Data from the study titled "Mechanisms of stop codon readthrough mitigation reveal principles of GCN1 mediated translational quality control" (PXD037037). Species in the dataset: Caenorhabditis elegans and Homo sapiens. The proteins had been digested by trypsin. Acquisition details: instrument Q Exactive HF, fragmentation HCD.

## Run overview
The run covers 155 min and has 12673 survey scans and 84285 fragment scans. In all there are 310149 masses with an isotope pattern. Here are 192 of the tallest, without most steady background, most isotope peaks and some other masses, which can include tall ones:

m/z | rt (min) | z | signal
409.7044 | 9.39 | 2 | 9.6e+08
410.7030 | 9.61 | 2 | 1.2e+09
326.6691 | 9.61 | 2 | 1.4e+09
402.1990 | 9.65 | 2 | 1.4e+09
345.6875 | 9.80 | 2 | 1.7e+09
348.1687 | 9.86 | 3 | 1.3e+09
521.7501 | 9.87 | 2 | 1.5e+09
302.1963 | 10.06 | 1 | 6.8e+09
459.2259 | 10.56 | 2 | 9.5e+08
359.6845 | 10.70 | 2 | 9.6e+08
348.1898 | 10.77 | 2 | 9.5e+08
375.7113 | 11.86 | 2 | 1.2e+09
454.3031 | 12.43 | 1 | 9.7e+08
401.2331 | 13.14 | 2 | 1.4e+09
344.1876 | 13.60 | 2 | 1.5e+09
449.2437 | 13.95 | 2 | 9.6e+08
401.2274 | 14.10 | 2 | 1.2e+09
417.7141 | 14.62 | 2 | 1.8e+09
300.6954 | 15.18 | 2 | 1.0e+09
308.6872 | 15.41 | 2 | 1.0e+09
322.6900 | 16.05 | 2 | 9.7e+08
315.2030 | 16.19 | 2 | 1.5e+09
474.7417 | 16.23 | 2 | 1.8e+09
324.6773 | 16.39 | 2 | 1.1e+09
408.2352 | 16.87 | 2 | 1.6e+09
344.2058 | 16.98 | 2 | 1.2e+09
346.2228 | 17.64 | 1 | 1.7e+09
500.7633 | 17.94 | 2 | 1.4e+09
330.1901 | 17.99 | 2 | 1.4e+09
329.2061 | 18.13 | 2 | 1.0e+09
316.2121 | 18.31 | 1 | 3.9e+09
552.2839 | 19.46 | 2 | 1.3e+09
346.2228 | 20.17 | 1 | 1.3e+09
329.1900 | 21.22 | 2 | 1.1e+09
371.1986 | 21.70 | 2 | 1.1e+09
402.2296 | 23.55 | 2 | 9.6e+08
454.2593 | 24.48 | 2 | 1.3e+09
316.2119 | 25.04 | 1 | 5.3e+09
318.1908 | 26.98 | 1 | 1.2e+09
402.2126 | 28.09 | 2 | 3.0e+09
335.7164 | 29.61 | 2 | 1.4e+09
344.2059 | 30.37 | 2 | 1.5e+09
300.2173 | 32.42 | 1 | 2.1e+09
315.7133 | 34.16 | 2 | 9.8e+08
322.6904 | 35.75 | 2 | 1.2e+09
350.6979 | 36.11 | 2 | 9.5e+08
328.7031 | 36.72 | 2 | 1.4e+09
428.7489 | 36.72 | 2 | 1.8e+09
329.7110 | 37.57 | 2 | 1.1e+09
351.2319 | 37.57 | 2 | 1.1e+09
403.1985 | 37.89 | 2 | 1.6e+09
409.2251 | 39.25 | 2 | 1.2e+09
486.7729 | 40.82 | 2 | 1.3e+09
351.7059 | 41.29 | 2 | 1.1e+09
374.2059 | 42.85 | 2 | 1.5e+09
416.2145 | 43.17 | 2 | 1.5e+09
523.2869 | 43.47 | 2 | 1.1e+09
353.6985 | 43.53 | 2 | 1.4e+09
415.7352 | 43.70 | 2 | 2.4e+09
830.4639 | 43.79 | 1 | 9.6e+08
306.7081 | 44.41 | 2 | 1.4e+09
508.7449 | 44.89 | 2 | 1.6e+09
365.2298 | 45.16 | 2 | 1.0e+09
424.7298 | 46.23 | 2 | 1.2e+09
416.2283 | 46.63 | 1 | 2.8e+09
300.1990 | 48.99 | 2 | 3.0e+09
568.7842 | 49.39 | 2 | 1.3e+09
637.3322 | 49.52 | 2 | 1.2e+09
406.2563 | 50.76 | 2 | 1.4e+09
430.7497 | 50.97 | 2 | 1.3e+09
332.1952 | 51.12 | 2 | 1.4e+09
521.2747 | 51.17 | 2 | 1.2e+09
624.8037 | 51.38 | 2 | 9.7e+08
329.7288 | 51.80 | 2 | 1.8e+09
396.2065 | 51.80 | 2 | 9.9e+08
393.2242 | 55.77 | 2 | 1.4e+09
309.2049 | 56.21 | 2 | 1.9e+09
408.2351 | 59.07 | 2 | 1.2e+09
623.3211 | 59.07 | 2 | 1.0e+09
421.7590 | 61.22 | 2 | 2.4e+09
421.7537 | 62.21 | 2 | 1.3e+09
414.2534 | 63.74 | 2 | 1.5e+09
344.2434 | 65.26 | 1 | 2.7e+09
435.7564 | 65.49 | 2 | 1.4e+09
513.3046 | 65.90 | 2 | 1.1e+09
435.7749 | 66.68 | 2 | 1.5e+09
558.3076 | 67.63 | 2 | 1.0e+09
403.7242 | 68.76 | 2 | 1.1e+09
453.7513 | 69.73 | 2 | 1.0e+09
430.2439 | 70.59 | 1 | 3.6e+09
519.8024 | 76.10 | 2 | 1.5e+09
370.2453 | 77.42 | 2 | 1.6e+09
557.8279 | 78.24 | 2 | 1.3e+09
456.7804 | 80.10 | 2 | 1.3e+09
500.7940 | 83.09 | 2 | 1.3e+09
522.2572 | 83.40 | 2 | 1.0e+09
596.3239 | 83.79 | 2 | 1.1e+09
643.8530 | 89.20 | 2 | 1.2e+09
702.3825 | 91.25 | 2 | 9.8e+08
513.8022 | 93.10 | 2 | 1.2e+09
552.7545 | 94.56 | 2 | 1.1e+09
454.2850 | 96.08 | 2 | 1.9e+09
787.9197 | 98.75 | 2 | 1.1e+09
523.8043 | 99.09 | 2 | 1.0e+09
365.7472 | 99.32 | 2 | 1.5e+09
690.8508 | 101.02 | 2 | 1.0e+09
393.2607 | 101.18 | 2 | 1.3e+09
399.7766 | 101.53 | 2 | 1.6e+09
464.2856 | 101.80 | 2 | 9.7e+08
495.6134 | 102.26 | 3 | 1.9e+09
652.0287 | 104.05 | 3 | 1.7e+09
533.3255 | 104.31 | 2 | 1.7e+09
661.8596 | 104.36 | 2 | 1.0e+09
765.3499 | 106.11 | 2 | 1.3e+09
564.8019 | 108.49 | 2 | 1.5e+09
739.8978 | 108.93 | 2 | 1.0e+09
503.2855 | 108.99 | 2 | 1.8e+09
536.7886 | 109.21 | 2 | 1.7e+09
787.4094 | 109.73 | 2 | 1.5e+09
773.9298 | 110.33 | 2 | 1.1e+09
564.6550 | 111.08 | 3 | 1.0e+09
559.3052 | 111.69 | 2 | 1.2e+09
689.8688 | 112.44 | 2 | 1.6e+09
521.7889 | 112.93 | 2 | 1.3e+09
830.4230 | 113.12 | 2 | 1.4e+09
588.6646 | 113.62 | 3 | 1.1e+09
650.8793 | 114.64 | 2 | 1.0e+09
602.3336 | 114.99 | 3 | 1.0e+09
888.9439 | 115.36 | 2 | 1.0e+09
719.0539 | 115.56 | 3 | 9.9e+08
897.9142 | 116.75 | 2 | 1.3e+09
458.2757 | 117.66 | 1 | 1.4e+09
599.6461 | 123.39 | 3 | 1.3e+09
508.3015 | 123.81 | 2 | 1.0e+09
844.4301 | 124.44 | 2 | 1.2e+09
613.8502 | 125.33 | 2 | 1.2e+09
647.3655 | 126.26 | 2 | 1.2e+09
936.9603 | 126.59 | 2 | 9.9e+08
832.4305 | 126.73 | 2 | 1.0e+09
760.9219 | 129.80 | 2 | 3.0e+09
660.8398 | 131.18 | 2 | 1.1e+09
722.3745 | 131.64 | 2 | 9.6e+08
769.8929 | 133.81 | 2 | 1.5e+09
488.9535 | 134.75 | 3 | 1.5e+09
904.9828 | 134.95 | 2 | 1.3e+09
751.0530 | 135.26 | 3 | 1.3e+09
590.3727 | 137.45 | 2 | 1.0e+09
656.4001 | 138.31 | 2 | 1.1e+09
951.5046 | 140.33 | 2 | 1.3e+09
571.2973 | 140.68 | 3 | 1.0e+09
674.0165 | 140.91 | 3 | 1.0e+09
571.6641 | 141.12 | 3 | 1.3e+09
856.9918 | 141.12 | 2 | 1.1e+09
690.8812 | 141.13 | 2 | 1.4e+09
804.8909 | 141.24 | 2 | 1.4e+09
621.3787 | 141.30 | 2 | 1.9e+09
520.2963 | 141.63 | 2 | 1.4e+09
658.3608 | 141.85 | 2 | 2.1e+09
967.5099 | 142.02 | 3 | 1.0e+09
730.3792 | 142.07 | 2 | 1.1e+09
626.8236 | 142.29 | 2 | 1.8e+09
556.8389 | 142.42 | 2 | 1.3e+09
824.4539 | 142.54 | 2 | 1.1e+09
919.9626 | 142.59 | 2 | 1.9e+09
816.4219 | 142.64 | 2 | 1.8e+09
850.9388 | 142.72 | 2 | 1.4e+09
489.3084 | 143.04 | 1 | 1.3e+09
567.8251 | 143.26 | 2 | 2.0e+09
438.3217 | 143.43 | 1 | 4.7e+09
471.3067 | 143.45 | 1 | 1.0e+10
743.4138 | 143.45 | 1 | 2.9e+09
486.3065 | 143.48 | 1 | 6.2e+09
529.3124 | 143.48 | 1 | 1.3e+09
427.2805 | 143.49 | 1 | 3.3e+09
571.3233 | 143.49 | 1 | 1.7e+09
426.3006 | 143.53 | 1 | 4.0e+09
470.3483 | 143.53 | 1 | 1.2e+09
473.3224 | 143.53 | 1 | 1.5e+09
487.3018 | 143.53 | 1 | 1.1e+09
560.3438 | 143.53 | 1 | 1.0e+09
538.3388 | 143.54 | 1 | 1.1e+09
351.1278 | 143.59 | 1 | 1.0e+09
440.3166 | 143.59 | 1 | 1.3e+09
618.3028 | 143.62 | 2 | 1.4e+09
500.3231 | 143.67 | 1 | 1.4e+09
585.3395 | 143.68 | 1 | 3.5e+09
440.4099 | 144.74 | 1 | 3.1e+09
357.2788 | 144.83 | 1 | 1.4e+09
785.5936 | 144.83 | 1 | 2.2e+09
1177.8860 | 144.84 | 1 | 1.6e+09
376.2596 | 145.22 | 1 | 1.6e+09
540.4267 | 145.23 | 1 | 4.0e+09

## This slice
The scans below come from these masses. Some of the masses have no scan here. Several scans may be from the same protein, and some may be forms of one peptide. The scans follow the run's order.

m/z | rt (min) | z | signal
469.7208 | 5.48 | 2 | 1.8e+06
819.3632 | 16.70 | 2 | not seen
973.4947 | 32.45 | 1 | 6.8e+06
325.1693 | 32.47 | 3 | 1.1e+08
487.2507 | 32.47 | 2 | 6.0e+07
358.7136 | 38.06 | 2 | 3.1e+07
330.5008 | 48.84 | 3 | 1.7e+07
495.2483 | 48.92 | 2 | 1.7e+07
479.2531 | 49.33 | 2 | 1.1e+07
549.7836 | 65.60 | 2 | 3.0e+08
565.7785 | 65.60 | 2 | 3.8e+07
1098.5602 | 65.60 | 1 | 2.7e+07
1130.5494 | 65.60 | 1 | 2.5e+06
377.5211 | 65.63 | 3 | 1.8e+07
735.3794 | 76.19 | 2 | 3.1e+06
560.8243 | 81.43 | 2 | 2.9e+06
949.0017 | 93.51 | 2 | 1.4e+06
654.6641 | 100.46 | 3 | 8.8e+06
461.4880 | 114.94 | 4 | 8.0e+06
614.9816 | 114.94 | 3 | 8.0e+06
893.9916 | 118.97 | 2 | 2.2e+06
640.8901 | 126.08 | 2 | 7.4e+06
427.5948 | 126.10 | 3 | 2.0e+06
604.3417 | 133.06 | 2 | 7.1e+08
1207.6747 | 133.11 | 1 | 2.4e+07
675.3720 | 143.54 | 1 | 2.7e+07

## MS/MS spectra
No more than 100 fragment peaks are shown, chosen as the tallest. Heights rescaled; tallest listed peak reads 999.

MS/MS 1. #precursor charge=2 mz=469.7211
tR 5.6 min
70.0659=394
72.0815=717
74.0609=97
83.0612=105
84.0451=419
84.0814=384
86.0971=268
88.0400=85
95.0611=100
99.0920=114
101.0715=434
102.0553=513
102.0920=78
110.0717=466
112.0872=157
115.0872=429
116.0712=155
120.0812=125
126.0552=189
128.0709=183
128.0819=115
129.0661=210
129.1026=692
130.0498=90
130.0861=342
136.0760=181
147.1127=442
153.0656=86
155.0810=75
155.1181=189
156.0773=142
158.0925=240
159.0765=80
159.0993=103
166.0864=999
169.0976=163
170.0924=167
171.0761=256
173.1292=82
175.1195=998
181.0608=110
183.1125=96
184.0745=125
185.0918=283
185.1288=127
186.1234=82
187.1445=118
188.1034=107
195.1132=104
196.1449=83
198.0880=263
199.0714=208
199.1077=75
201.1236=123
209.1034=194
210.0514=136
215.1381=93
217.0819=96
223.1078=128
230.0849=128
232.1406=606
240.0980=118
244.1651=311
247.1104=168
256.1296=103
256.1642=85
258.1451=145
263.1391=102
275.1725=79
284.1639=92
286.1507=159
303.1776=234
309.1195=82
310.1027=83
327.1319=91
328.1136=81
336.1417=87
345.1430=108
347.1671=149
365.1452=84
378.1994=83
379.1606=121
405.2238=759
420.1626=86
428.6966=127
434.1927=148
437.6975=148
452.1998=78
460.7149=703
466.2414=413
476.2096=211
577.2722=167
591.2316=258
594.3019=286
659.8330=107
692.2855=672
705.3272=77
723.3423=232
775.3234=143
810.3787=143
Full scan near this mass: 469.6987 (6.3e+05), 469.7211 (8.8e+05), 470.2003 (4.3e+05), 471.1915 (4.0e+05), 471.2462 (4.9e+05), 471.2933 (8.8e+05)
Peak assignments: 175.1195 [y1], 303.1776 [y2], 466.2414 [y3], 594.3019 [y4], 723.3423 [y5], 810.3787 [y6], 345.1430 [b3], 158.0925 [y1-NH3], 286.1507 [y2-NH3], 577.2722 [y4-NH3], 705.3272 [y5-H2O], 198.0880 [b2-H2O], 199.0714 [b2-NH3], 327.1319 [b3-H2O], 328.1136 [b3-NH3], 101.0715 [a1], 188.1034 [a2], 460.7149 [precursor-H2O(2+)], 84.0451 [immonium E-H2O], 102.0553 [immonium E], 112.0872 [immonium R-NH3], 136.0760 [immonium Y]
Top hit: QSEQYQR 99%
Source protein: Pre-mRNA-splicing factor CWC22 homolog (let-858, Q17336)

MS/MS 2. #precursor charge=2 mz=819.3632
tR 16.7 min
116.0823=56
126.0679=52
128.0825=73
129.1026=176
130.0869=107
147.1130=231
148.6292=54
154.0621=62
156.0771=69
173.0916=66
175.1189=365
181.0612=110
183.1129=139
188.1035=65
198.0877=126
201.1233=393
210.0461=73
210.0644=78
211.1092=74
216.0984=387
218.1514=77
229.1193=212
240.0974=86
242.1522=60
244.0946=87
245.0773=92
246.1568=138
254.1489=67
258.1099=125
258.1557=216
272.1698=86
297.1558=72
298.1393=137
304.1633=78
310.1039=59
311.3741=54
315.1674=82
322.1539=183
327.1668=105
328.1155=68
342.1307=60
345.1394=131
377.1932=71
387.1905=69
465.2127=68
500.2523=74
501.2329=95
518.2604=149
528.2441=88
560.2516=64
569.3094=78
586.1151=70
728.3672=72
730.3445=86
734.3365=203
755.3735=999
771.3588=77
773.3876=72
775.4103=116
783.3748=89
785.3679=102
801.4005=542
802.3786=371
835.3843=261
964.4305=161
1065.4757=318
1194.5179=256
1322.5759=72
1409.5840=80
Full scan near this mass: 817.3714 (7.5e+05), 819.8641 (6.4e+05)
Peak assignments: 147.1130 [y1], 518.2604 [y4], 734.3365 [y6], 835.3843 [y7], 964.4305 [y8], 1065.4757 [y9], 1194.5179 [y10], 1322.5759 [y11], 229.1193 [b2], 129.1026 [y1-H2O], 130.0869 [y1-NH3], 387.1905 [y3-NH3], 500.2523 [y4-H2O], 501.2329 [y4-NH3], 211.1092 [b2-H2O], 298.1393 [b3-H2O], 201.1233 [a2], 297.1558 [int VSQ-H2O], 315.1674 [int VSQ], 345.1394 [int SQE]
Top hit: EVSQETETSENQEK 99%
Source protein: Pre-mRNA-splicing factor CWC22 homolog (let-858, Q17336)

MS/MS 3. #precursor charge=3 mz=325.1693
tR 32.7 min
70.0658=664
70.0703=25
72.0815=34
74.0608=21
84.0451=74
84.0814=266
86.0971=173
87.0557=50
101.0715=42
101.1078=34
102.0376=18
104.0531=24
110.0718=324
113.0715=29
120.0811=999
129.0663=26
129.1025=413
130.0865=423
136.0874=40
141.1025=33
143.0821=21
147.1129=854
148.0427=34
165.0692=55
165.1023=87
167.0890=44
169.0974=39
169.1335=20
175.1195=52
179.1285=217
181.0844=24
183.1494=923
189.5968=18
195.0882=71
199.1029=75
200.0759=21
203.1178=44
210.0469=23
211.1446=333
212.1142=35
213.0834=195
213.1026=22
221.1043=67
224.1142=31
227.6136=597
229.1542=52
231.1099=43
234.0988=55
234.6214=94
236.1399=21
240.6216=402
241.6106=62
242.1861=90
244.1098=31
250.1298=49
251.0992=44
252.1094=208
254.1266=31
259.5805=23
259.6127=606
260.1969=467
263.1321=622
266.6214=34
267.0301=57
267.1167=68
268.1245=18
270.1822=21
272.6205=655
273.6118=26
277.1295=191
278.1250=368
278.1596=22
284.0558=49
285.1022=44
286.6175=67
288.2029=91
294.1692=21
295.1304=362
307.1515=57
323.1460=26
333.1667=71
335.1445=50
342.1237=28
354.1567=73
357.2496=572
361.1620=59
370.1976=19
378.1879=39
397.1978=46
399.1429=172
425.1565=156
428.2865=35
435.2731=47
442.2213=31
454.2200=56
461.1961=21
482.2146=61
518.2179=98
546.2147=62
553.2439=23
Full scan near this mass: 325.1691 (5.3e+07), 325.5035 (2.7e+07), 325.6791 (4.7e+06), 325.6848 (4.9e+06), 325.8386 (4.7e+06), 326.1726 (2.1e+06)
Peak assignments: 147.1129 [y1], 74.0608 [y1(2+)], 260.1969 [y2], 357.2496 [y3], 179.1285 [y3(2+)], 428.2865 [y4], 252.1094 [b3], 399.1429 [b4], 200.0759 [b4(2+)], 546.2147 [b5], 273.6118 [b5(2+)], 129.1025 [y1-H2O], 130.0865 [y1-NH3], 242.1861 [y2-H2O], 234.0988 [b3-H2O], 335.1445 [b4-CH4SO], 482.2146 [b5-CH4SO], 87.0557 [a2], 224.1142 [a3], 518.2179 [a5], 342.1237 [int GHM(+15.99)], 70.0658 [immonium P], 84.0814 [immonium K-NH3], 86.0971 [immonium L/I], 101.1078 [immonium K], 104.0531 [immonium M], 110.0718 [immonium H], 120.0811 [immonium F]
Top hit: GGHM(+15.99)FAPLK 99%
Source protein: Large ribosomal subunit protein uL4 (rpl-4, O02056)

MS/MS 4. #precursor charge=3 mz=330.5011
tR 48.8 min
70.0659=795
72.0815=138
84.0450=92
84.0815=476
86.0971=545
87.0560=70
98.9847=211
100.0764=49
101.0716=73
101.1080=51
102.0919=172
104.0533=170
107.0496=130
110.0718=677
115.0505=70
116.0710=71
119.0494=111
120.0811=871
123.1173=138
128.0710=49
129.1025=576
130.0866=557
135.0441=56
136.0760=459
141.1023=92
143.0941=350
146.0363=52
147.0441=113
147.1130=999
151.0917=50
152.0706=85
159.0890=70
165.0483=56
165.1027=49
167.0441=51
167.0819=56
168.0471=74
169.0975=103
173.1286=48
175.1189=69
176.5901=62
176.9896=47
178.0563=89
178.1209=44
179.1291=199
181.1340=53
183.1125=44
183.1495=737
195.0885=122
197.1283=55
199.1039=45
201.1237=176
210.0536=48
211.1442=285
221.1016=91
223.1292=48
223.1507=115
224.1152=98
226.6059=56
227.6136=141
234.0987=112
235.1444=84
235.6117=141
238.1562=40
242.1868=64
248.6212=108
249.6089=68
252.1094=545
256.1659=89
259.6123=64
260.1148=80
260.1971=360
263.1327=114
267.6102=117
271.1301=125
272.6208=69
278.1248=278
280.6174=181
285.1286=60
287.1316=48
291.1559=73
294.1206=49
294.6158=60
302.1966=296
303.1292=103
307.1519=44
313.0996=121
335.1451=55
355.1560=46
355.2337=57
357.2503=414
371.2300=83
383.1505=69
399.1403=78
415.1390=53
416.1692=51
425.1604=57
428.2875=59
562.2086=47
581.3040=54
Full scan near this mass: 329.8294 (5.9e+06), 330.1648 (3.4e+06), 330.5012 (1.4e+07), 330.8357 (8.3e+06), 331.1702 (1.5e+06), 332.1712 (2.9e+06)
Peak assignments: 147.1130 [y1], 260.1971 [y2], 357.2503 [y3], 179.1291 [y3(2+)], 428.2875 [y4], 115.0505 [b2], 415.1390 [b4], 562.2086 [b5], 129.1025 [y1-H2O], 130.0866 [y1-NH3], 242.1868 [y2-H2O], 87.0560 [a2], 70.0659 [immonium P], 84.0815 [immonium K-NH3], 86.0971 [immonium L/I], 101.1080 [immonium K], 104.0533 [immonium M], 110.0718 [immonium H], 120.0811 [immonium F]
Top hit: GGH(+15.99)M(+15.99)FAPLK 45%
Source protein: Large ribosomal subunit protein uL4 (rpl-4, O02056), if the peptide is right

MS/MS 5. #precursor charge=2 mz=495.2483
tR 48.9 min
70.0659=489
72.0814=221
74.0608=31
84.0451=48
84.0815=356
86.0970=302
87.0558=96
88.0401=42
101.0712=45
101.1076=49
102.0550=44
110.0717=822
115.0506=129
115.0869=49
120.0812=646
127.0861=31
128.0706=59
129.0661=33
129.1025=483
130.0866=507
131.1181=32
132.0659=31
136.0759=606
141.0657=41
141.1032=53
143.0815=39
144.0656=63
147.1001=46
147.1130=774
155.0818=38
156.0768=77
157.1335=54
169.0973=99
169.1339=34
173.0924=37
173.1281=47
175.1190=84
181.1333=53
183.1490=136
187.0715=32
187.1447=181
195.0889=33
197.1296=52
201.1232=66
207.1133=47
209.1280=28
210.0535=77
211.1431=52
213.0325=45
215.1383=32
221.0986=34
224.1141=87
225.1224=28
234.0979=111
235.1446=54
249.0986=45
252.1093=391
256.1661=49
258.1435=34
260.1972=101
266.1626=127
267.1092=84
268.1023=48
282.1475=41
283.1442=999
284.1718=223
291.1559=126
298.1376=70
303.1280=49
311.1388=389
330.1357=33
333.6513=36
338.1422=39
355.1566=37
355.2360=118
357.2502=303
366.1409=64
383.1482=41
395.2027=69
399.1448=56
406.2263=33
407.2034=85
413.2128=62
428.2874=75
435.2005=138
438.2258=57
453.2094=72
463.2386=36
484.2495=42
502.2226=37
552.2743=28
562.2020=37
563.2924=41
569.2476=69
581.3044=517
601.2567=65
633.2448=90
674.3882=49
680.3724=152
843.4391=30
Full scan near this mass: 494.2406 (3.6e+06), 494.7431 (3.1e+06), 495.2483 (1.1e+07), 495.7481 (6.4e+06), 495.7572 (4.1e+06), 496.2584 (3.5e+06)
Relative to scan 3, this peptide measures about 16.00 Da heavier. The peaks in common include scan 3's b3, y1, y2, y3 and y4.
Peak assignments: 147.1130 [y1], 260.1972 [y2], 357.2502 [y3], 428.2874 [y4], 438.2258 [y7(2+)], 115.0506 [b2], 252.1093 [b3], 633.2448 [b6], 129.1025 [y1-H2O], 130.0866 [y1-NH3], 234.0979 [b3-H2O], 87.0558 [a2], 224.1141 [a3], 70.0659 [immonium P], 84.0815 [immonium K-NH3], 86.0970 [immonium L/I], 101.1076 [immonium K], 110.0717 [immonium H], 120.0812 [immonium F]
Top hit: GGHM(+31.99)FAPLK 80%
Source protein: Large ribosomal subunit protein uL4 (rpl-4, O02056), if the peptide is right

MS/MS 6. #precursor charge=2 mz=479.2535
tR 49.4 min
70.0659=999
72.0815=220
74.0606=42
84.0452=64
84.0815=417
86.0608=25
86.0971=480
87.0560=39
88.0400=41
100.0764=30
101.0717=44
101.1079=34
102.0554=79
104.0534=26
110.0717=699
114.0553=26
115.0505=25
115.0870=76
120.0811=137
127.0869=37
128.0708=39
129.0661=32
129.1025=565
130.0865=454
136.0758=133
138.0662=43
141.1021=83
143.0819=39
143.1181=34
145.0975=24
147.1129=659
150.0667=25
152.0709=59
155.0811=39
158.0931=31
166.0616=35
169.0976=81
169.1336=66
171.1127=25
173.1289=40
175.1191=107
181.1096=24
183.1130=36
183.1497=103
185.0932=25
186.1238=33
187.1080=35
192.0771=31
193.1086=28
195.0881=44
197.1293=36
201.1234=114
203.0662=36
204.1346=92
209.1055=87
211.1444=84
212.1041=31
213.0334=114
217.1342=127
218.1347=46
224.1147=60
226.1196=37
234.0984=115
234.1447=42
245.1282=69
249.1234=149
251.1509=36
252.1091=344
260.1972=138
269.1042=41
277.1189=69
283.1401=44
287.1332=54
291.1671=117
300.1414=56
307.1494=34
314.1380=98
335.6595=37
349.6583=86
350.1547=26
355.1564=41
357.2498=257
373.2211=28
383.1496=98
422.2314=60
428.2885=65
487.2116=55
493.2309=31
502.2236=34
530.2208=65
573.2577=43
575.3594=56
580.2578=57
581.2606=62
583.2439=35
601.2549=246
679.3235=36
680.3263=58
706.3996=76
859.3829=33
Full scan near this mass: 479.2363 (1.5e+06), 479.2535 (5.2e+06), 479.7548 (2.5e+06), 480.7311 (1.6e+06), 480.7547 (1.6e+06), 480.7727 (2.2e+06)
Against scan 3, this peptide measures about 15.99 Da lighter. The peaks in common include scan 3's b3, y1, y2, y3 and y4. Moved by the same mass, divided by the ion's charge: that scan's b4 to 383.1496, b4(2+) to 192.0771, b5 to 530.2208.
Peak assignments: 147.1129 [y1], 260.1972 [y2], 357.2498 [y3], 428.2885 [y4], 575.3594 [y5], 706.3996 [y6], 422.2314 [y7(2+)], 115.0505 [b2], 252.1091 [b3], 383.1496 [b4], 192.0771 [b4(2+)], 530.2208 [b5], 601.2549 [b6], 349.6583 [b7(2+)], 129.1025 [y1-H2O], 130.0865 [y1-NH3], 234.0984 [b3-H2O], 583.2439 [b6-H2O], 87.0560 [a2], 224.1147 [a3], 355.1564 [a4], 502.2236 [a5], 573.2577 [a6], 141.1021 [int AP-CO], 169.0976 [int AP], 183.1497 [int PL-CO], 195.0881 [int GH], 211.1444 [int PL], 350.1547 [int MFA], 487.2116 [int HMFA], 70.0659 [immonium P], 84.0815 [immonium K-NH3], 86.0971 [immonium L/I], 101.1079 [immonium K], 104.0534 [immonium M], 110.0717 [immonium H], 120.0811 [immonium F]
Top hit: GGHMFAPLK 99%
Source protein: Large ribosomal subunit protein uL4 (rpl-4, O02056)

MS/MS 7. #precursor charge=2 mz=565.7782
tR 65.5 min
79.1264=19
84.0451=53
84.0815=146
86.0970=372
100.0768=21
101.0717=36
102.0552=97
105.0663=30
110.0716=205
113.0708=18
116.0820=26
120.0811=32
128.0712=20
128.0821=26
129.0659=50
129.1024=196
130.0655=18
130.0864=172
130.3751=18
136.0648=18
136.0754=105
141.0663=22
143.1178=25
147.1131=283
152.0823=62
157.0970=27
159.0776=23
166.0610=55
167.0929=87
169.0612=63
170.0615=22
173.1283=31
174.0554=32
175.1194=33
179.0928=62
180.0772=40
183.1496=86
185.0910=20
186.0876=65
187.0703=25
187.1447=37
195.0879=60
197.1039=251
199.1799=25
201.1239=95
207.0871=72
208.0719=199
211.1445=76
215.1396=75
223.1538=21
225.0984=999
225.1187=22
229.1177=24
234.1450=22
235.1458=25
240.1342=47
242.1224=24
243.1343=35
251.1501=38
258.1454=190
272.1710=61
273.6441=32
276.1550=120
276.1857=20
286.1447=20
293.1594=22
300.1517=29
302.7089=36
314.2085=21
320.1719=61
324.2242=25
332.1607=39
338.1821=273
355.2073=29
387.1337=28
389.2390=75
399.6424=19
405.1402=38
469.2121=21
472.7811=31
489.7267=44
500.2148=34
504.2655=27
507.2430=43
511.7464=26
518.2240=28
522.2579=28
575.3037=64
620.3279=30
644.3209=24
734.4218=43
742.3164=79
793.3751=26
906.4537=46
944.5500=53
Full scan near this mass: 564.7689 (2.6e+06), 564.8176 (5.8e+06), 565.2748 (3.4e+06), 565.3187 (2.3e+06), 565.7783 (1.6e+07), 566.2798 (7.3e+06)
Peak assignments: 147.1131 [y1], 276.1550 [y2], 389.2390 [y3], 504.2655 [y4], 575.3037 [y5], 793.3751 [y6], 906.4537 [y7], 522.2579 [y8(2+)], 225.0984 [b2], 338.1821 [b3], 742.3164 [b6], 129.1024 [y1-H2O], 130.0864 [y1-NH3], 258.1454 [y2-H2O], 207.0871 [b2-H2O], 320.1719 [b3-H2O], 197.1039 [a2], 159.0776 [int AD-CO], 187.0703 [int AD], 201.1239 [int DI-CO], 215.1396 [int IE-CO], 223.1538 [int HL-CO], 229.1177 [int DI], 243.1343 [int IE], 251.1501 [int HL], 332.1607 [int LW(+31.99)], 405.1402 [int W(+31.99)AD], 518.2240 [int LW(+31.99)AD], 84.0451 [immonium E-H2O], 84.0815 [immonium K-NH3], 86.0970 [immonium L/I], 102.0552 [immonium E], 110.0716 [immonium H]
Top hit: SHLW(+31.99)ADIEK 90%
Source protein: Large ribosomal subunit protein uL4 (rpl-4, O02056)

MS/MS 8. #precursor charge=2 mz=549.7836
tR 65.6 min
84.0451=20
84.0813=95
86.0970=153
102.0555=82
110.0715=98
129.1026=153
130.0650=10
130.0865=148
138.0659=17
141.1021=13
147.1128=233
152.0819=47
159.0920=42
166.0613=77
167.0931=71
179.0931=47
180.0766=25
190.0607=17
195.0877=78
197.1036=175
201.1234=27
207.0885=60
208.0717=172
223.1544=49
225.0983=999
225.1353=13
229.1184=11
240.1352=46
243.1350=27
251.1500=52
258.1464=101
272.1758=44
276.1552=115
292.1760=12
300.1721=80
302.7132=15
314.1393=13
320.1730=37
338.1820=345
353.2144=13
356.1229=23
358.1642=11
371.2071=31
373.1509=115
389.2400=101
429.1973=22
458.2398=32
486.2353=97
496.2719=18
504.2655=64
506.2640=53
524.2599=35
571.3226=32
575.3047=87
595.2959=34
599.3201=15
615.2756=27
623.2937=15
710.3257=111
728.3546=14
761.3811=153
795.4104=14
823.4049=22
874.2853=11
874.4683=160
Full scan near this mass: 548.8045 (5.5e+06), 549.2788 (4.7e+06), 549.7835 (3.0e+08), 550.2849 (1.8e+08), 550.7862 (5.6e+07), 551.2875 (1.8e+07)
Compared with scan 7, the neutral mass is about 31.99 Da lighter. Recurring here: that scan's b2, b3, y1, y2, y3, y4 and y5. Moved by the same mass, divided by the ion's charge: scan 7's b6 to 710.3257, y6 to 761.3811, y7 to 874.4683, y8(2+) to 506.2640.
Peak assignments: 147.1128 [y1], 276.1552 [y2], 389.2400 [y3], 504.2655 [y4], 575.3047 [y5], 761.3811 [y6], 874.4683 [y7], 506.2640 [y8(2+)], 225.0983 [b2], 338.1820 [b3], 524.2599 [b4], 595.2959 [b5], 710.3257 [b6], 823.4049 [b7], 129.1026 [y1-H2O], 130.0865 [y1-NH3], 258.1464 [y2-H2O], 207.0885 [b2-H2O], 320.1730 [b3-H2O], 197.1036 [a2], 795.4104 [a7], 201.1234 [int DI-CO], 223.1544 [int HL-CO], 229.1184 [int DI], 243.1350 [int IE], 251.1500 [int HL], 272.1758 [int LW-CO], 300.1721 [int LW], 371.2071 [int LWA], 373.1509 [int WAD], 429.1973 [int ADIE], 486.2353 [int LWAD], 84.0451 [immonium E-H2O], 84.0813 [immonium K-NH3], 86.0970 [immonium L/I], 102.0555 [immonium E], 110.0715 [immonium H], 159.0920 [immonium W]
Top hit: SHLWADIEK 99%
Source protein: Large ribosomal subunit protein uL4 (rpl-4, O02056)

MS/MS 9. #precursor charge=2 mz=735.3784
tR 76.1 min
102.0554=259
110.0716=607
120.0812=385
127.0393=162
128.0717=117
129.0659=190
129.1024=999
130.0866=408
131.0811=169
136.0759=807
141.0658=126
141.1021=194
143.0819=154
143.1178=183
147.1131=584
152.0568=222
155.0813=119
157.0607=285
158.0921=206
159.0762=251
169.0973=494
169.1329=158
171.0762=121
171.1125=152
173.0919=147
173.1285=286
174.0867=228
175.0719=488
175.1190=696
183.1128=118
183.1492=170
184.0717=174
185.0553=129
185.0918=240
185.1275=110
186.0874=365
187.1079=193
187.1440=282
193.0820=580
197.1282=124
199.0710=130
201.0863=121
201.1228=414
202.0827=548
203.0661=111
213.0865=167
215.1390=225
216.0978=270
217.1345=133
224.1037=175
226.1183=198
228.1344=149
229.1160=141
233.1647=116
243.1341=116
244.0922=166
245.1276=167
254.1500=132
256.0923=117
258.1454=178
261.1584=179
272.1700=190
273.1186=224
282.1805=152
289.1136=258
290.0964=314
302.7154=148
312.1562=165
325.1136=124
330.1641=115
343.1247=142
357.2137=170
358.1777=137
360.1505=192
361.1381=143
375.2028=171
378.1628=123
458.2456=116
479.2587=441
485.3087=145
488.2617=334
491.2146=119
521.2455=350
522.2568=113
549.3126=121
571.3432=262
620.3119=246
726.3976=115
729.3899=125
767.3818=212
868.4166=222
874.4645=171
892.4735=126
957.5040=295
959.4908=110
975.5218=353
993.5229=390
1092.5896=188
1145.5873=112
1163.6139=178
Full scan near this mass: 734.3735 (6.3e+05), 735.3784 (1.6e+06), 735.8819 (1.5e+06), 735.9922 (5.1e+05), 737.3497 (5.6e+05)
Peak assignments: 193.0820 [y2], 378.1628 [y4], 357.2137 [b3], 571.3432 [b5], 892.4735 [b8], 993.5229 [b9], 1092.5896 [b10], 1163.6139 [b11], 175.0719 [y2-H2O], 289.1136 [y3-H2O], 290.0964 [y3-NH3], 360.1505 [y4-H2O], 361.1381 [y4-NH3], 874.4645 [b8-H2O], 975.5218 [b9-H2O], 488.2617 [b9-H2O(2+)], 273.1186 [int ANS], 312.1562 [int LDT-H2O], 330.1641 [int LDT], 136.0759 [immonium Y]
Top hit: KLDTIYGTTVANSS 99%
Source protein: Large ribosomal subunit protein uL4 (rpl-4, O02056)

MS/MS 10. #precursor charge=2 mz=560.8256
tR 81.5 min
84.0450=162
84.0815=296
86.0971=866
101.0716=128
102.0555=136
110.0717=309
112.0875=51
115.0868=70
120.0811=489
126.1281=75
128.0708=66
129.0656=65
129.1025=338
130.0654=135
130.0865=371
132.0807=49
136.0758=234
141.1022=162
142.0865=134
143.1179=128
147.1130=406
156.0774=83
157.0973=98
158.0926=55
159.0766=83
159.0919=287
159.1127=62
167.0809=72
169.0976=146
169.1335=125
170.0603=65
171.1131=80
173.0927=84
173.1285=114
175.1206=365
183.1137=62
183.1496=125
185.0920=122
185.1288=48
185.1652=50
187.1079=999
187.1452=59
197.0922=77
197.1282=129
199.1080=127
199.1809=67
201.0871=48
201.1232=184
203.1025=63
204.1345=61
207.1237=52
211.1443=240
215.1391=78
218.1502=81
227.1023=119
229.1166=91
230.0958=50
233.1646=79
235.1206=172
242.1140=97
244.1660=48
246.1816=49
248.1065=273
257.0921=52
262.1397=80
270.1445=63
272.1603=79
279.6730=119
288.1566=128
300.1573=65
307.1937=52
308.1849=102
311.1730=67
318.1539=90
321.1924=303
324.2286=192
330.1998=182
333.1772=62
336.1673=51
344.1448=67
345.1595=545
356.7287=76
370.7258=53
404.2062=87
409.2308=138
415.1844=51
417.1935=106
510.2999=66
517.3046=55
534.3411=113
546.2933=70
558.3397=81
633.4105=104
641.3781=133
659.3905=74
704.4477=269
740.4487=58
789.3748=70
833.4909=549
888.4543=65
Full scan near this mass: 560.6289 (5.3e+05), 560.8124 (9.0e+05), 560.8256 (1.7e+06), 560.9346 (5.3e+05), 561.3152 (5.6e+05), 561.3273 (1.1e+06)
Peak assignments: 175.1206 [y1], 534.3411 [y4], 633.4105 [y5], 704.4477 [y6], 833.4909 [y7], 510.2999 [y8(2+)], 288.1566 [b2], 158.0926 [y1-NH3], 270.1445 [b2-H2O], 300.1573 [int EAV], 84.0450 [immonium E-H2O], 86.0971 [immonium L/I], 102.0555 [immonium E], 112.0875 [immonium R-NH3], 120.0811 [immonium F]
Top hit: TK(+58.01)EAVVFLR 75%
Source protein: Large ribosomal subunit protein uL4 (rpl-4, O02056), if the peptide is right

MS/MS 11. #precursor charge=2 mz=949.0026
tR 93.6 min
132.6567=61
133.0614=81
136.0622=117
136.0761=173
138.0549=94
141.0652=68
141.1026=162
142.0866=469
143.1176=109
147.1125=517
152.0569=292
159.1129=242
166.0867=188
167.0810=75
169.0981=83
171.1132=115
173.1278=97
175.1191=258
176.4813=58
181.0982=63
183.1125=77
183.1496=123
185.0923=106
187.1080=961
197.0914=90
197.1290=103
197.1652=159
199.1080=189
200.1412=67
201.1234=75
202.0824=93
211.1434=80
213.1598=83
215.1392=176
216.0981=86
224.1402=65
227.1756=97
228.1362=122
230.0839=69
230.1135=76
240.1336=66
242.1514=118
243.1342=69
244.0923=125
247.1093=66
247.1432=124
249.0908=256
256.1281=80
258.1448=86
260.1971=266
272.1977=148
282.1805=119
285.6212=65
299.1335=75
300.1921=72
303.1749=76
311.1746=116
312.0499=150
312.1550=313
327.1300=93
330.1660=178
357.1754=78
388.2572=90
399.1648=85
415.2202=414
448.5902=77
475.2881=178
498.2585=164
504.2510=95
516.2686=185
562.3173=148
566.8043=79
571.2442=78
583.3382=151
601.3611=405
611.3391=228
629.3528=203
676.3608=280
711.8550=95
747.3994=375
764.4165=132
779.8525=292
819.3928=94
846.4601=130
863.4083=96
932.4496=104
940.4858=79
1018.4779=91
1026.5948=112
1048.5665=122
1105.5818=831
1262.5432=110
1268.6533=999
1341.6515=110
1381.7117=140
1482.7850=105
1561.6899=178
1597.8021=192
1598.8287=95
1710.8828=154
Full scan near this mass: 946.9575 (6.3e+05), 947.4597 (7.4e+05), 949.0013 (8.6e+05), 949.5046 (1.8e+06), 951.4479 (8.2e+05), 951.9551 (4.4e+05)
Peak assignments: 147.1125 [y1], 260.1971 [y2], 388.2572 [y3], 475.2881 [y4], 562.3173 [y5], 676.3608 [y6], 747.3994 [y7], 846.4601 [y8], 1048.5665 [y10], 1105.5818 [y11], 1268.6533 [y12], 1381.7117 [y13], 1482.7850 [y14], 1597.8021 [y15], 1710.8828 [y16], 300.1921 [b2], 415.2202 [b3], 516.2686 [b4], 629.3528 [b5], 711.8550 [b13(2+)], 819.3928 [b15(2+)], 282.1805 [b2-H2O], 498.2585 [b4-H2O], 611.3391 [b5-H2O], 566.8043 [b10-H2O(2+)], 159.1129 [a1], 272.1977 [a2], 940.4858 [precursor-NH3(2+)], 143.1176 [int VA-CO], 171.1132 [int VA], 173.1278 [int TV-CO], 183.1125 [int TV-H2O], 197.1290 [int TI-H2O], 201.1234 [int TV], 202.0824 [int NS], 215.1392 [int TI], 216.0981 [int SQ], 242.1514 [int QL], 312.1550 [int LDT-H2O], 330.1660 [int LDT], 136.0761 [immonium Y]
Top hit: K(+58.01)LDTIYGTTVANSSQLK 75%
Source protein: Large ribosomal subunit protein uL4 (rpl-4, O02056), if the peptide is right

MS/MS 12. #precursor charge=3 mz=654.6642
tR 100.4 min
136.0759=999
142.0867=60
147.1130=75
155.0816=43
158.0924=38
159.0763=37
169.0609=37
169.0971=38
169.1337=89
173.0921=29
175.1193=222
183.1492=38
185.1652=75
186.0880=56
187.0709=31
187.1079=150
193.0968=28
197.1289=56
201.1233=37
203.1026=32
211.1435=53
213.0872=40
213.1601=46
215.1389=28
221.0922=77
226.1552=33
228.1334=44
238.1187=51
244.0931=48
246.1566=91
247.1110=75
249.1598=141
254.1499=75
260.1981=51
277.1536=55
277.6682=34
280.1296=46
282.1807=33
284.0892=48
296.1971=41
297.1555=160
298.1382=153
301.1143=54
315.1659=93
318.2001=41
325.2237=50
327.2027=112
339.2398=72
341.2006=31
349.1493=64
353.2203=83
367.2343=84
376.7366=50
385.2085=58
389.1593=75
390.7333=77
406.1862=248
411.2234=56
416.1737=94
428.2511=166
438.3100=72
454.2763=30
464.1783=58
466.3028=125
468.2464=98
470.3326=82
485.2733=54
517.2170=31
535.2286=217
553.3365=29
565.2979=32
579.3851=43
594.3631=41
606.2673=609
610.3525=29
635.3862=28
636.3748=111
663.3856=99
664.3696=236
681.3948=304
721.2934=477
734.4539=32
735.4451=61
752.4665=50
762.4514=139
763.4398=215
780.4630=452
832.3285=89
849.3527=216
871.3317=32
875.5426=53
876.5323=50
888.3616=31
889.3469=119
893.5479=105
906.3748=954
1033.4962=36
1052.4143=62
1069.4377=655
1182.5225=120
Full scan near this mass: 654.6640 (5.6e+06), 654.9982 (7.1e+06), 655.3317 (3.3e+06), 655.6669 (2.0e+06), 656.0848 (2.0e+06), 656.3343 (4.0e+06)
Peak assignments: 175.1193 [y1], 246.1566 [y2], 406.1862 [y3], 535.2286 [y4], 606.2673 [y5], 721.2934 [y6], 849.3527 [y7], 906.3748 [y8], 1069.4377 [y9], 1182.5225 [y10], 315.1659 [b2], 428.2511 [b3], 485.2733 [b4], 681.3948 [b6], 341.2006 [b6(2+)], 780.4630 [b7], 390.7333 [b7(2+)], 893.5479 [b8], 158.0924 [y1-NH3], 389.1593 [y3-NH3], 517.2170 [y4-H2O], 832.3285 [y7-NH3], 416.1737 [y7-H2O(2+)], 888.3616 [y8-H2O], 889.3469 [y8-NH3], 1052.4143 [y9-NH3], 297.1555 [b2-H2O], 298.1382 [b2-NH3], 411.2234 [b3-NH3], 468.2464 [b4-NH3], 565.2979 [b5-NH3], 663.3856 [b6-H2O], 664.3696 [b6-NH3], 762.4514 [b7-H2O], 763.4398 [b7-NH3], 875.5426 [b8-H2O], 752.4665 [a7], 155.0816 [int GP], 159.0763 [int DA-CO], 169.1337 [int PV-CO], 185.1652 [int VI-CO], 186.0880 [int GQ], 187.0709 [int DA], 193.0968 [int YG-CO], 197.1289 [int PV], 213.1601 [int VI], 221.0922 [int YG], 244.0931 [int QD], 249.1598 [int IY-CO], 254.1499 [int GPV], 277.1536 [int IY], 296.1971 [int PVV], 301.1143 [int GQD], 349.1493 [int YGQ], 353.2203 [int GPVV], 367.2343 [int LGPV], 464.1783 [int YGQD], 136.0759 [immonium Y]
Top hit: QK(+58.01)LGPVVIYGQDAEC(+57.02)AR 65%
Source protein: Large ribosomal subunit protein uL4 (rpl-4, O02056), if the peptide is right

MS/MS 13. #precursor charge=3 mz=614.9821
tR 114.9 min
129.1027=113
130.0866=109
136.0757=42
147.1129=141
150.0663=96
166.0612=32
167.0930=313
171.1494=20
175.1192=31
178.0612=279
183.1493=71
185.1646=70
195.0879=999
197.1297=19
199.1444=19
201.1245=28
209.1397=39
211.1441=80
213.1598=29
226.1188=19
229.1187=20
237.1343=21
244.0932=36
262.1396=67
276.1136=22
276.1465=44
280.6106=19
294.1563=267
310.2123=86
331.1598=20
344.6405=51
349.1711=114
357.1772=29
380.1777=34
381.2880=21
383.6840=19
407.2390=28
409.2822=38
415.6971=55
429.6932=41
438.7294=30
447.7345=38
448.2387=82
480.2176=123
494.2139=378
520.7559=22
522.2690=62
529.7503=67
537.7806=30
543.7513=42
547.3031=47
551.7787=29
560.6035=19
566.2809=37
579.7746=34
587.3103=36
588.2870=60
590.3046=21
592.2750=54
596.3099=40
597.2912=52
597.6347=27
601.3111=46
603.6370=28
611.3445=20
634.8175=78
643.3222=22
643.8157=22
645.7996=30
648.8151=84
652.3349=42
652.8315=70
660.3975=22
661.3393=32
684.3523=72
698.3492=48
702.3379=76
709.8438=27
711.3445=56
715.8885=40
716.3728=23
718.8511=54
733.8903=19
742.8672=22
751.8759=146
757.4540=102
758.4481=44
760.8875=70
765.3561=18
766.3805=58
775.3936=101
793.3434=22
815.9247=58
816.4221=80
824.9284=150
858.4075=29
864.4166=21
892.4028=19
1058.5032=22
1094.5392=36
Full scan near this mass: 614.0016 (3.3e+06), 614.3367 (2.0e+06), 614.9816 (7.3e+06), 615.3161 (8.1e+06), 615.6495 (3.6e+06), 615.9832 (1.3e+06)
Peak assignments: 147.1129 [y1], 262.1396 [y2], 349.1711 [y3], 448.2387 [y4], 547.3031 [y5], 660.3975 [y6], 757.4540 [y7], 1094.5392 [y10], 661.3393 [y12(2+)], 718.8511 [y13(2+)], 775.3936 [y14(2+)], 824.9284 [y15(2+)], 195.0879 [b2], 294.1563 [b3], 407.2390 [b4], 522.2690 [b5], 494.2139 [b9(2+)], 543.7513 [b10(2+)], 592.2750 [b11(2+)], 648.8151 [b12(2+)], 698.3492 [b13(2+)], 129.1027 [y1-H2O], 130.0866 [y1-NH3], 331.1598 [y3-H2O], 652.3349 [y12-H2O(2+)], 652.8315 [y12-NH3(2+)], 709.8438 [y13-H2O(2+)], 766.3805 [y14-H2O(2+)], 815.9247 [y15-H2O(2+)], 816.4221 [y15-NH3(2+)], 276.1465 [b3-H2O], 167.0930 [a2], 171.1494 [int VV-CO], 183.1493 [int PL-CO], 185.1646 [int VI-CO], 197.1297 [int VP], 199.1444 [int VV], 201.1245 [int ID-CO], 209.1397 [int HV-CO], 211.1441 [int PL], 213.1598 [int VI], 229.1187 [int ID], 237.1343 [int HV], 244.0932 [int DQ], 310.2123 [int VPL], 357.1772 [int IDQ], 409.2822 [int VPLV], 611.3445 [int PLVVSD]
Top hit: GHVIDQVAEVPLVVSDK + a calcium ion in place of two protons (+37.947 Da) (site open) 90%
Source protein: Large ribosomal subunit protein uL4 (rpl-4, O02056)

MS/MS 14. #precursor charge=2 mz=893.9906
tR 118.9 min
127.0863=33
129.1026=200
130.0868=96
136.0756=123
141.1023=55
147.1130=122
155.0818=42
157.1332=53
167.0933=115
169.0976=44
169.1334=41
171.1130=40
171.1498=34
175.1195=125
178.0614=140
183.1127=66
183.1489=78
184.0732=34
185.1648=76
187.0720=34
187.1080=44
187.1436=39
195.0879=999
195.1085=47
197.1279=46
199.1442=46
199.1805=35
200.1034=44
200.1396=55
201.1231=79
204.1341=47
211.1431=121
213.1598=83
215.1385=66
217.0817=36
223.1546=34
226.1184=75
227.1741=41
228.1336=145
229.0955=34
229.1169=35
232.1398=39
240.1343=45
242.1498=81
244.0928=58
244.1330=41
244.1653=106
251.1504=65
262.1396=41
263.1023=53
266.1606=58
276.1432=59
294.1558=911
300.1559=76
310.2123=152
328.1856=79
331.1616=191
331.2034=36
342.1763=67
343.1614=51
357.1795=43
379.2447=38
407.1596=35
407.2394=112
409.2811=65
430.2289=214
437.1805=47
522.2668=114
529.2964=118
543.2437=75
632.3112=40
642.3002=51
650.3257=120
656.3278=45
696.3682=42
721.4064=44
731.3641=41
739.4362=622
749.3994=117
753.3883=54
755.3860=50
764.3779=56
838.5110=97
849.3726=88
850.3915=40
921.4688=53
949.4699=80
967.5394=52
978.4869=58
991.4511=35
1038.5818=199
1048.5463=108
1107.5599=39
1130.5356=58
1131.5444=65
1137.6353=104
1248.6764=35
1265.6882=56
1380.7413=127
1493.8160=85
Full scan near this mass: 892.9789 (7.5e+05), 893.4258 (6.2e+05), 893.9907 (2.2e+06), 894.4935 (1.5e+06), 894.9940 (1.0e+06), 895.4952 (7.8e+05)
Peak assignments: 147.1130 [y1], 244.1330 [y2], 331.1616 [y3], 430.2289 [y4], 529.2964 [y5], 739.4362 [y7], 838.5110 [y8], 967.5394 [y9], 1038.5818 [y10], 1137.6353 [y11], 1380.7413 [y13], 1493.8160 [y14], 195.0879 [b2], 294.1558 [b3], 407.2394 [b4], 522.2668 [b5], 650.3257 [b6], 749.3994 [b7], 949.4699 [b9], 1048.5463 [b10], 129.1026 [y1-H2O], 130.0868 [y1-NH3], 226.1184 [y2-H2O], 1248.6764 [y12-NH3], 276.1432 [b3-H2O], 632.3112 [b6-H2O], 167.0933 [a2], 266.1606 [a3], 379.2447 [a4], 169.0976 [int VS-H2O], 169.1334 [int VP-CO], 171.1130 [int VA], 171.1498 [int VV-CO], 183.1489 [int PL-CO], 185.1648 [int VI-CO], 187.1080 [int VS], 197.1279 [int VP], 199.1442 [int VV], 200.1396 [int QV-CO], 201.1231 [int ID-CO], 211.1431 [int PL], 213.1598 [int VI], 228.1336 [int QV], 229.1169 [int ID], 244.0928 [int DQ], 300.1559 [int VAE], 310.2123 [int VPL], 328.1856 [int VID], 343.1614 [int DQV], 357.1795 [int IDQ], 409.2811 [int VPLV]
Top hit: GHVIDQVAEVPLVVSD(-18.01)K 50% / GHVIDQVAEVPLVVS(-18.01)DK 40%
The doubt is over which residue is modified.
Source protein: Large ribosomal subunit protein uL4 (rpl-4, O02056)

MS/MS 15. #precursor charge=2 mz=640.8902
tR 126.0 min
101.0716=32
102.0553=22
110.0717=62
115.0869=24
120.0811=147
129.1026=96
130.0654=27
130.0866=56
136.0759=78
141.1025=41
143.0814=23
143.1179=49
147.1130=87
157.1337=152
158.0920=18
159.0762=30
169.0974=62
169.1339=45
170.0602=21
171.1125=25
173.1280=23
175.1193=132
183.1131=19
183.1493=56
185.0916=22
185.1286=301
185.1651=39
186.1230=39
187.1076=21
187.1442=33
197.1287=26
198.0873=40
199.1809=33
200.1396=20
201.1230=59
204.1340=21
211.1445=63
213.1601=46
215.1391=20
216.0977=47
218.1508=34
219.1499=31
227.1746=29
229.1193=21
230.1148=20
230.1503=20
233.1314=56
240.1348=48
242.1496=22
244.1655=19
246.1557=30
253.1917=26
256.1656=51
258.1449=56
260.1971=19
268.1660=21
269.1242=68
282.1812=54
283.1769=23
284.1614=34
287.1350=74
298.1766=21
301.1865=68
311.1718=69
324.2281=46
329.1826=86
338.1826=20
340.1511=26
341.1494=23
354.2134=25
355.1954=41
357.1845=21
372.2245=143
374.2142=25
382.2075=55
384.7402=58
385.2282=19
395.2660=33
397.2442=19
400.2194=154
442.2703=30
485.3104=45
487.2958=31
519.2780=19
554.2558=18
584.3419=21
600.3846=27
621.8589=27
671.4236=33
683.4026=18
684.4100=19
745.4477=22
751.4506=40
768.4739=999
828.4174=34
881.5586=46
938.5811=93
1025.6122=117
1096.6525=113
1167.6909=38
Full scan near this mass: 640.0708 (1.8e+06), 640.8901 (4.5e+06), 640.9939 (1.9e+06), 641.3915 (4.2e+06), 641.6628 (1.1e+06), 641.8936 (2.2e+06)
Peak assignments: 175.1193 [y1], 246.1557 [y2], 374.2142 [y3], 487.2958 [y4], 600.3846 [y5], 671.4236 [y6], 768.4739 [y7], 384.7402 [y7(2+)], 881.5586 [y8], 938.5811 [y9], 1025.6122 [y10], 1096.6525 [y11], 1167.6909 [y12], 584.3419 [y12(2+)], 185.1286 [b2], 256.1656 [b3], 400.2194 [b5], 158.0920 [y1-NH3], 357.1845 [y3-NH3], 751.4506 [y7-NH3], 382.2075 [b5-H2O], 157.1337 [a2], 372.2245 [a5], 115.0869 [int AA-CO], 141.1025 [int PA-CO], 143.0814 [int AA], 143.1179 [int GI-CO], 159.0762 [int AS], 169.0974 [int PA], 171.1125 [int GI], 183.1493 [int IP-CO], 198.0873 [int ASG-H2O], 199.1809 [int LL-CO], 211.1445 [int IP], 216.0977 [int ASG], 227.1746 [int LL], 230.1148 [int AAS], 240.1348 [int SGI-H2O], 242.1496 [int LQ], 258.1449 [int SGI], 268.1660 [int GIP], 282.1812 [int IPA], 287.1350 [int AASG], 329.1826 [int ASGI], 355.1954 [int SGIP], 395.2660 [int IPAL], 101.0716 [immonium Q]
Top hit: IAASGIPALLQAR 99%
Source protein: Large ribosomal subunit protein uL4 (rpl-4, O02056)

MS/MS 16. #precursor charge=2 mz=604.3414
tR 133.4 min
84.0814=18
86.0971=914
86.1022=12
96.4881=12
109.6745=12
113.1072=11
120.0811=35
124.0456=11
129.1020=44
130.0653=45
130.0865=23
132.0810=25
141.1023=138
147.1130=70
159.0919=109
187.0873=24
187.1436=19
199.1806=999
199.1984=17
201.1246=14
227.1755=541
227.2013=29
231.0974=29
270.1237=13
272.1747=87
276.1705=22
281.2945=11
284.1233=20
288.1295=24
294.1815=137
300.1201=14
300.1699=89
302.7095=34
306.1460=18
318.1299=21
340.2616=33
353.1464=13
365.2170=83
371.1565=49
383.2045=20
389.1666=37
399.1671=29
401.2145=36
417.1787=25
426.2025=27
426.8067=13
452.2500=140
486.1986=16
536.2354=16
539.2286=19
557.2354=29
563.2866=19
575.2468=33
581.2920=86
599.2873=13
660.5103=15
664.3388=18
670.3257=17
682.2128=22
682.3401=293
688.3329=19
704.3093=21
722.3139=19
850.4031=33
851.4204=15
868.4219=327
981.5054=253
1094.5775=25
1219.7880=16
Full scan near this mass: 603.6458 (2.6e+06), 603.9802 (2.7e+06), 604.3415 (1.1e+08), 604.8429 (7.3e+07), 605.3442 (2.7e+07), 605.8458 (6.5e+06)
Peak assignments: 147.1130 [y1], 294.1815 [y2], 365.2170 [y3], 452.2500 [y4], 581.2920 [y5], 682.3401 [y6], 868.4219 [y7], 981.5054 [y8], 227.1755 [b2], 340.2616 [b3], 129.1020 [y1-H2O], 130.0865 [y1-NH3], 276.1705 [y2-H2O], 563.2866 [y5-H2O], 850.4031 [y7-H2O], 426.2025 [y7-NH3(2+)], 199.1806 [a2], 231.0974 [int TE], 272.1747 [int IW-CO], 300.1201 [int TES-H2O], 300.1699 [int IW], 306.1460 [int SAF], 318.1299 [int TES], 389.1666 [int TESA], 399.1671 [int WTE-H2O], 417.1787 [int WTE], 84.0814 [immonium K-NH3], 86.0971 [immonium L/I], 120.0811 [immonium F], 159.0919 [immonium W]
Top hit: LIIWTESAFK 99%
Source protein: Large ribosomal subunit protein uL4 (rpl-4, O02056)

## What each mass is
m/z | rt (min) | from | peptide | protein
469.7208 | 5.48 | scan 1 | QSEQYQR | let-858
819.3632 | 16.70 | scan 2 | EVSQETETSENQEK | let-858
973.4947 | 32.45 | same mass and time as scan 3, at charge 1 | GGHM(+15.99)FAPLK | rpl-4
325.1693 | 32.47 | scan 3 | GGHM(+15.99)FAPLK | rpl-4
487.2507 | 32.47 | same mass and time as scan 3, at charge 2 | GGHM(+15.99)FAPLK | rpl-4
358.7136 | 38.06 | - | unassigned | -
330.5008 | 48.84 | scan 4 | GGH(+15.99)M(+15.99)FAPLK (only a guess) | rpl-4, if the peptide is right
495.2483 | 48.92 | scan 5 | GGHM(+31.99)FAPLK (uncertain) | rpl-4, if the peptide is right
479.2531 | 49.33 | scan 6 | GGHMFAPLK | rpl-4
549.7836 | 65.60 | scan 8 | SHLWADIEK | rpl-4
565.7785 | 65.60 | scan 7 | SHLW(+31.99)ADIEK | rpl-4
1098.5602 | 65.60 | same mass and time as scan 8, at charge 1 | SHLWADIEK | rpl-4
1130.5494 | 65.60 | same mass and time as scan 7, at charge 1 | SHLW(+31.99)ADIEK | rpl-4
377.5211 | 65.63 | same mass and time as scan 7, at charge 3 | SHLW(+31.99)ADIEK | rpl-4
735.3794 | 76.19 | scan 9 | KLDTIYGTTVANSS | rpl-4
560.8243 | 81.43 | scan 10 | TK(+58.01)EAVVFLR (uncertain) | rpl-4, if the peptide is right
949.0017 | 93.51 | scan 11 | K(+58.01)LDTIYGTTVANSSQLK (uncertain) | rpl-4, if the peptide is right
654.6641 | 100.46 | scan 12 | QK(+58.01)LGPVVIYGQDAEC(+57.02)AR (uncertain) | rpl-4, if the peptide is right
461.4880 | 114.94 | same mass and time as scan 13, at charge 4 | GHVIDQVAEVPLVVSDK and a calcium ion in place of two protons (+37.947 Da), position not fixed by the fragments | rpl-4
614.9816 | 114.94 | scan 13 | GHVIDQVAEVPLVVSDK plus a calcium ion in place of two protons (+37.947 Da), site not determined | rpl-4
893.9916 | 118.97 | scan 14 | GHVIDQVAEVPLVVSD(-18.01)K (site uncertain) | rpl-4
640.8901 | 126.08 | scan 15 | IAASGIPALLQAR | rpl-4
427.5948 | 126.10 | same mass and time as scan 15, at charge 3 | IAASGIPALLQAR | rpl-4
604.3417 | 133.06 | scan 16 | LIIWTESAFK | rpl-4
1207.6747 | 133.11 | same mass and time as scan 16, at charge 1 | LIIWTESAFK | rpl-4
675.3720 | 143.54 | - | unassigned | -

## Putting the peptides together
- Scans 1 and 2: 2 peptides of Pre-mRNA-splicing factor CWC22 homolog (let-858, Q17336). These scans cover residues 52-65 and 181-187 of its 897 residues.
- Scans 3, 6, 7, 8, 9, 13, 14, 15 and 16: 6 peptides of Large ribosomal subunit protein uL4 (rpl-4, O02056). These scans cover residues 97-105, 127-156, 173-181 and 248-271 of its 345 residues. Scans 4, 5, 10, 11 and 12 may belong here too.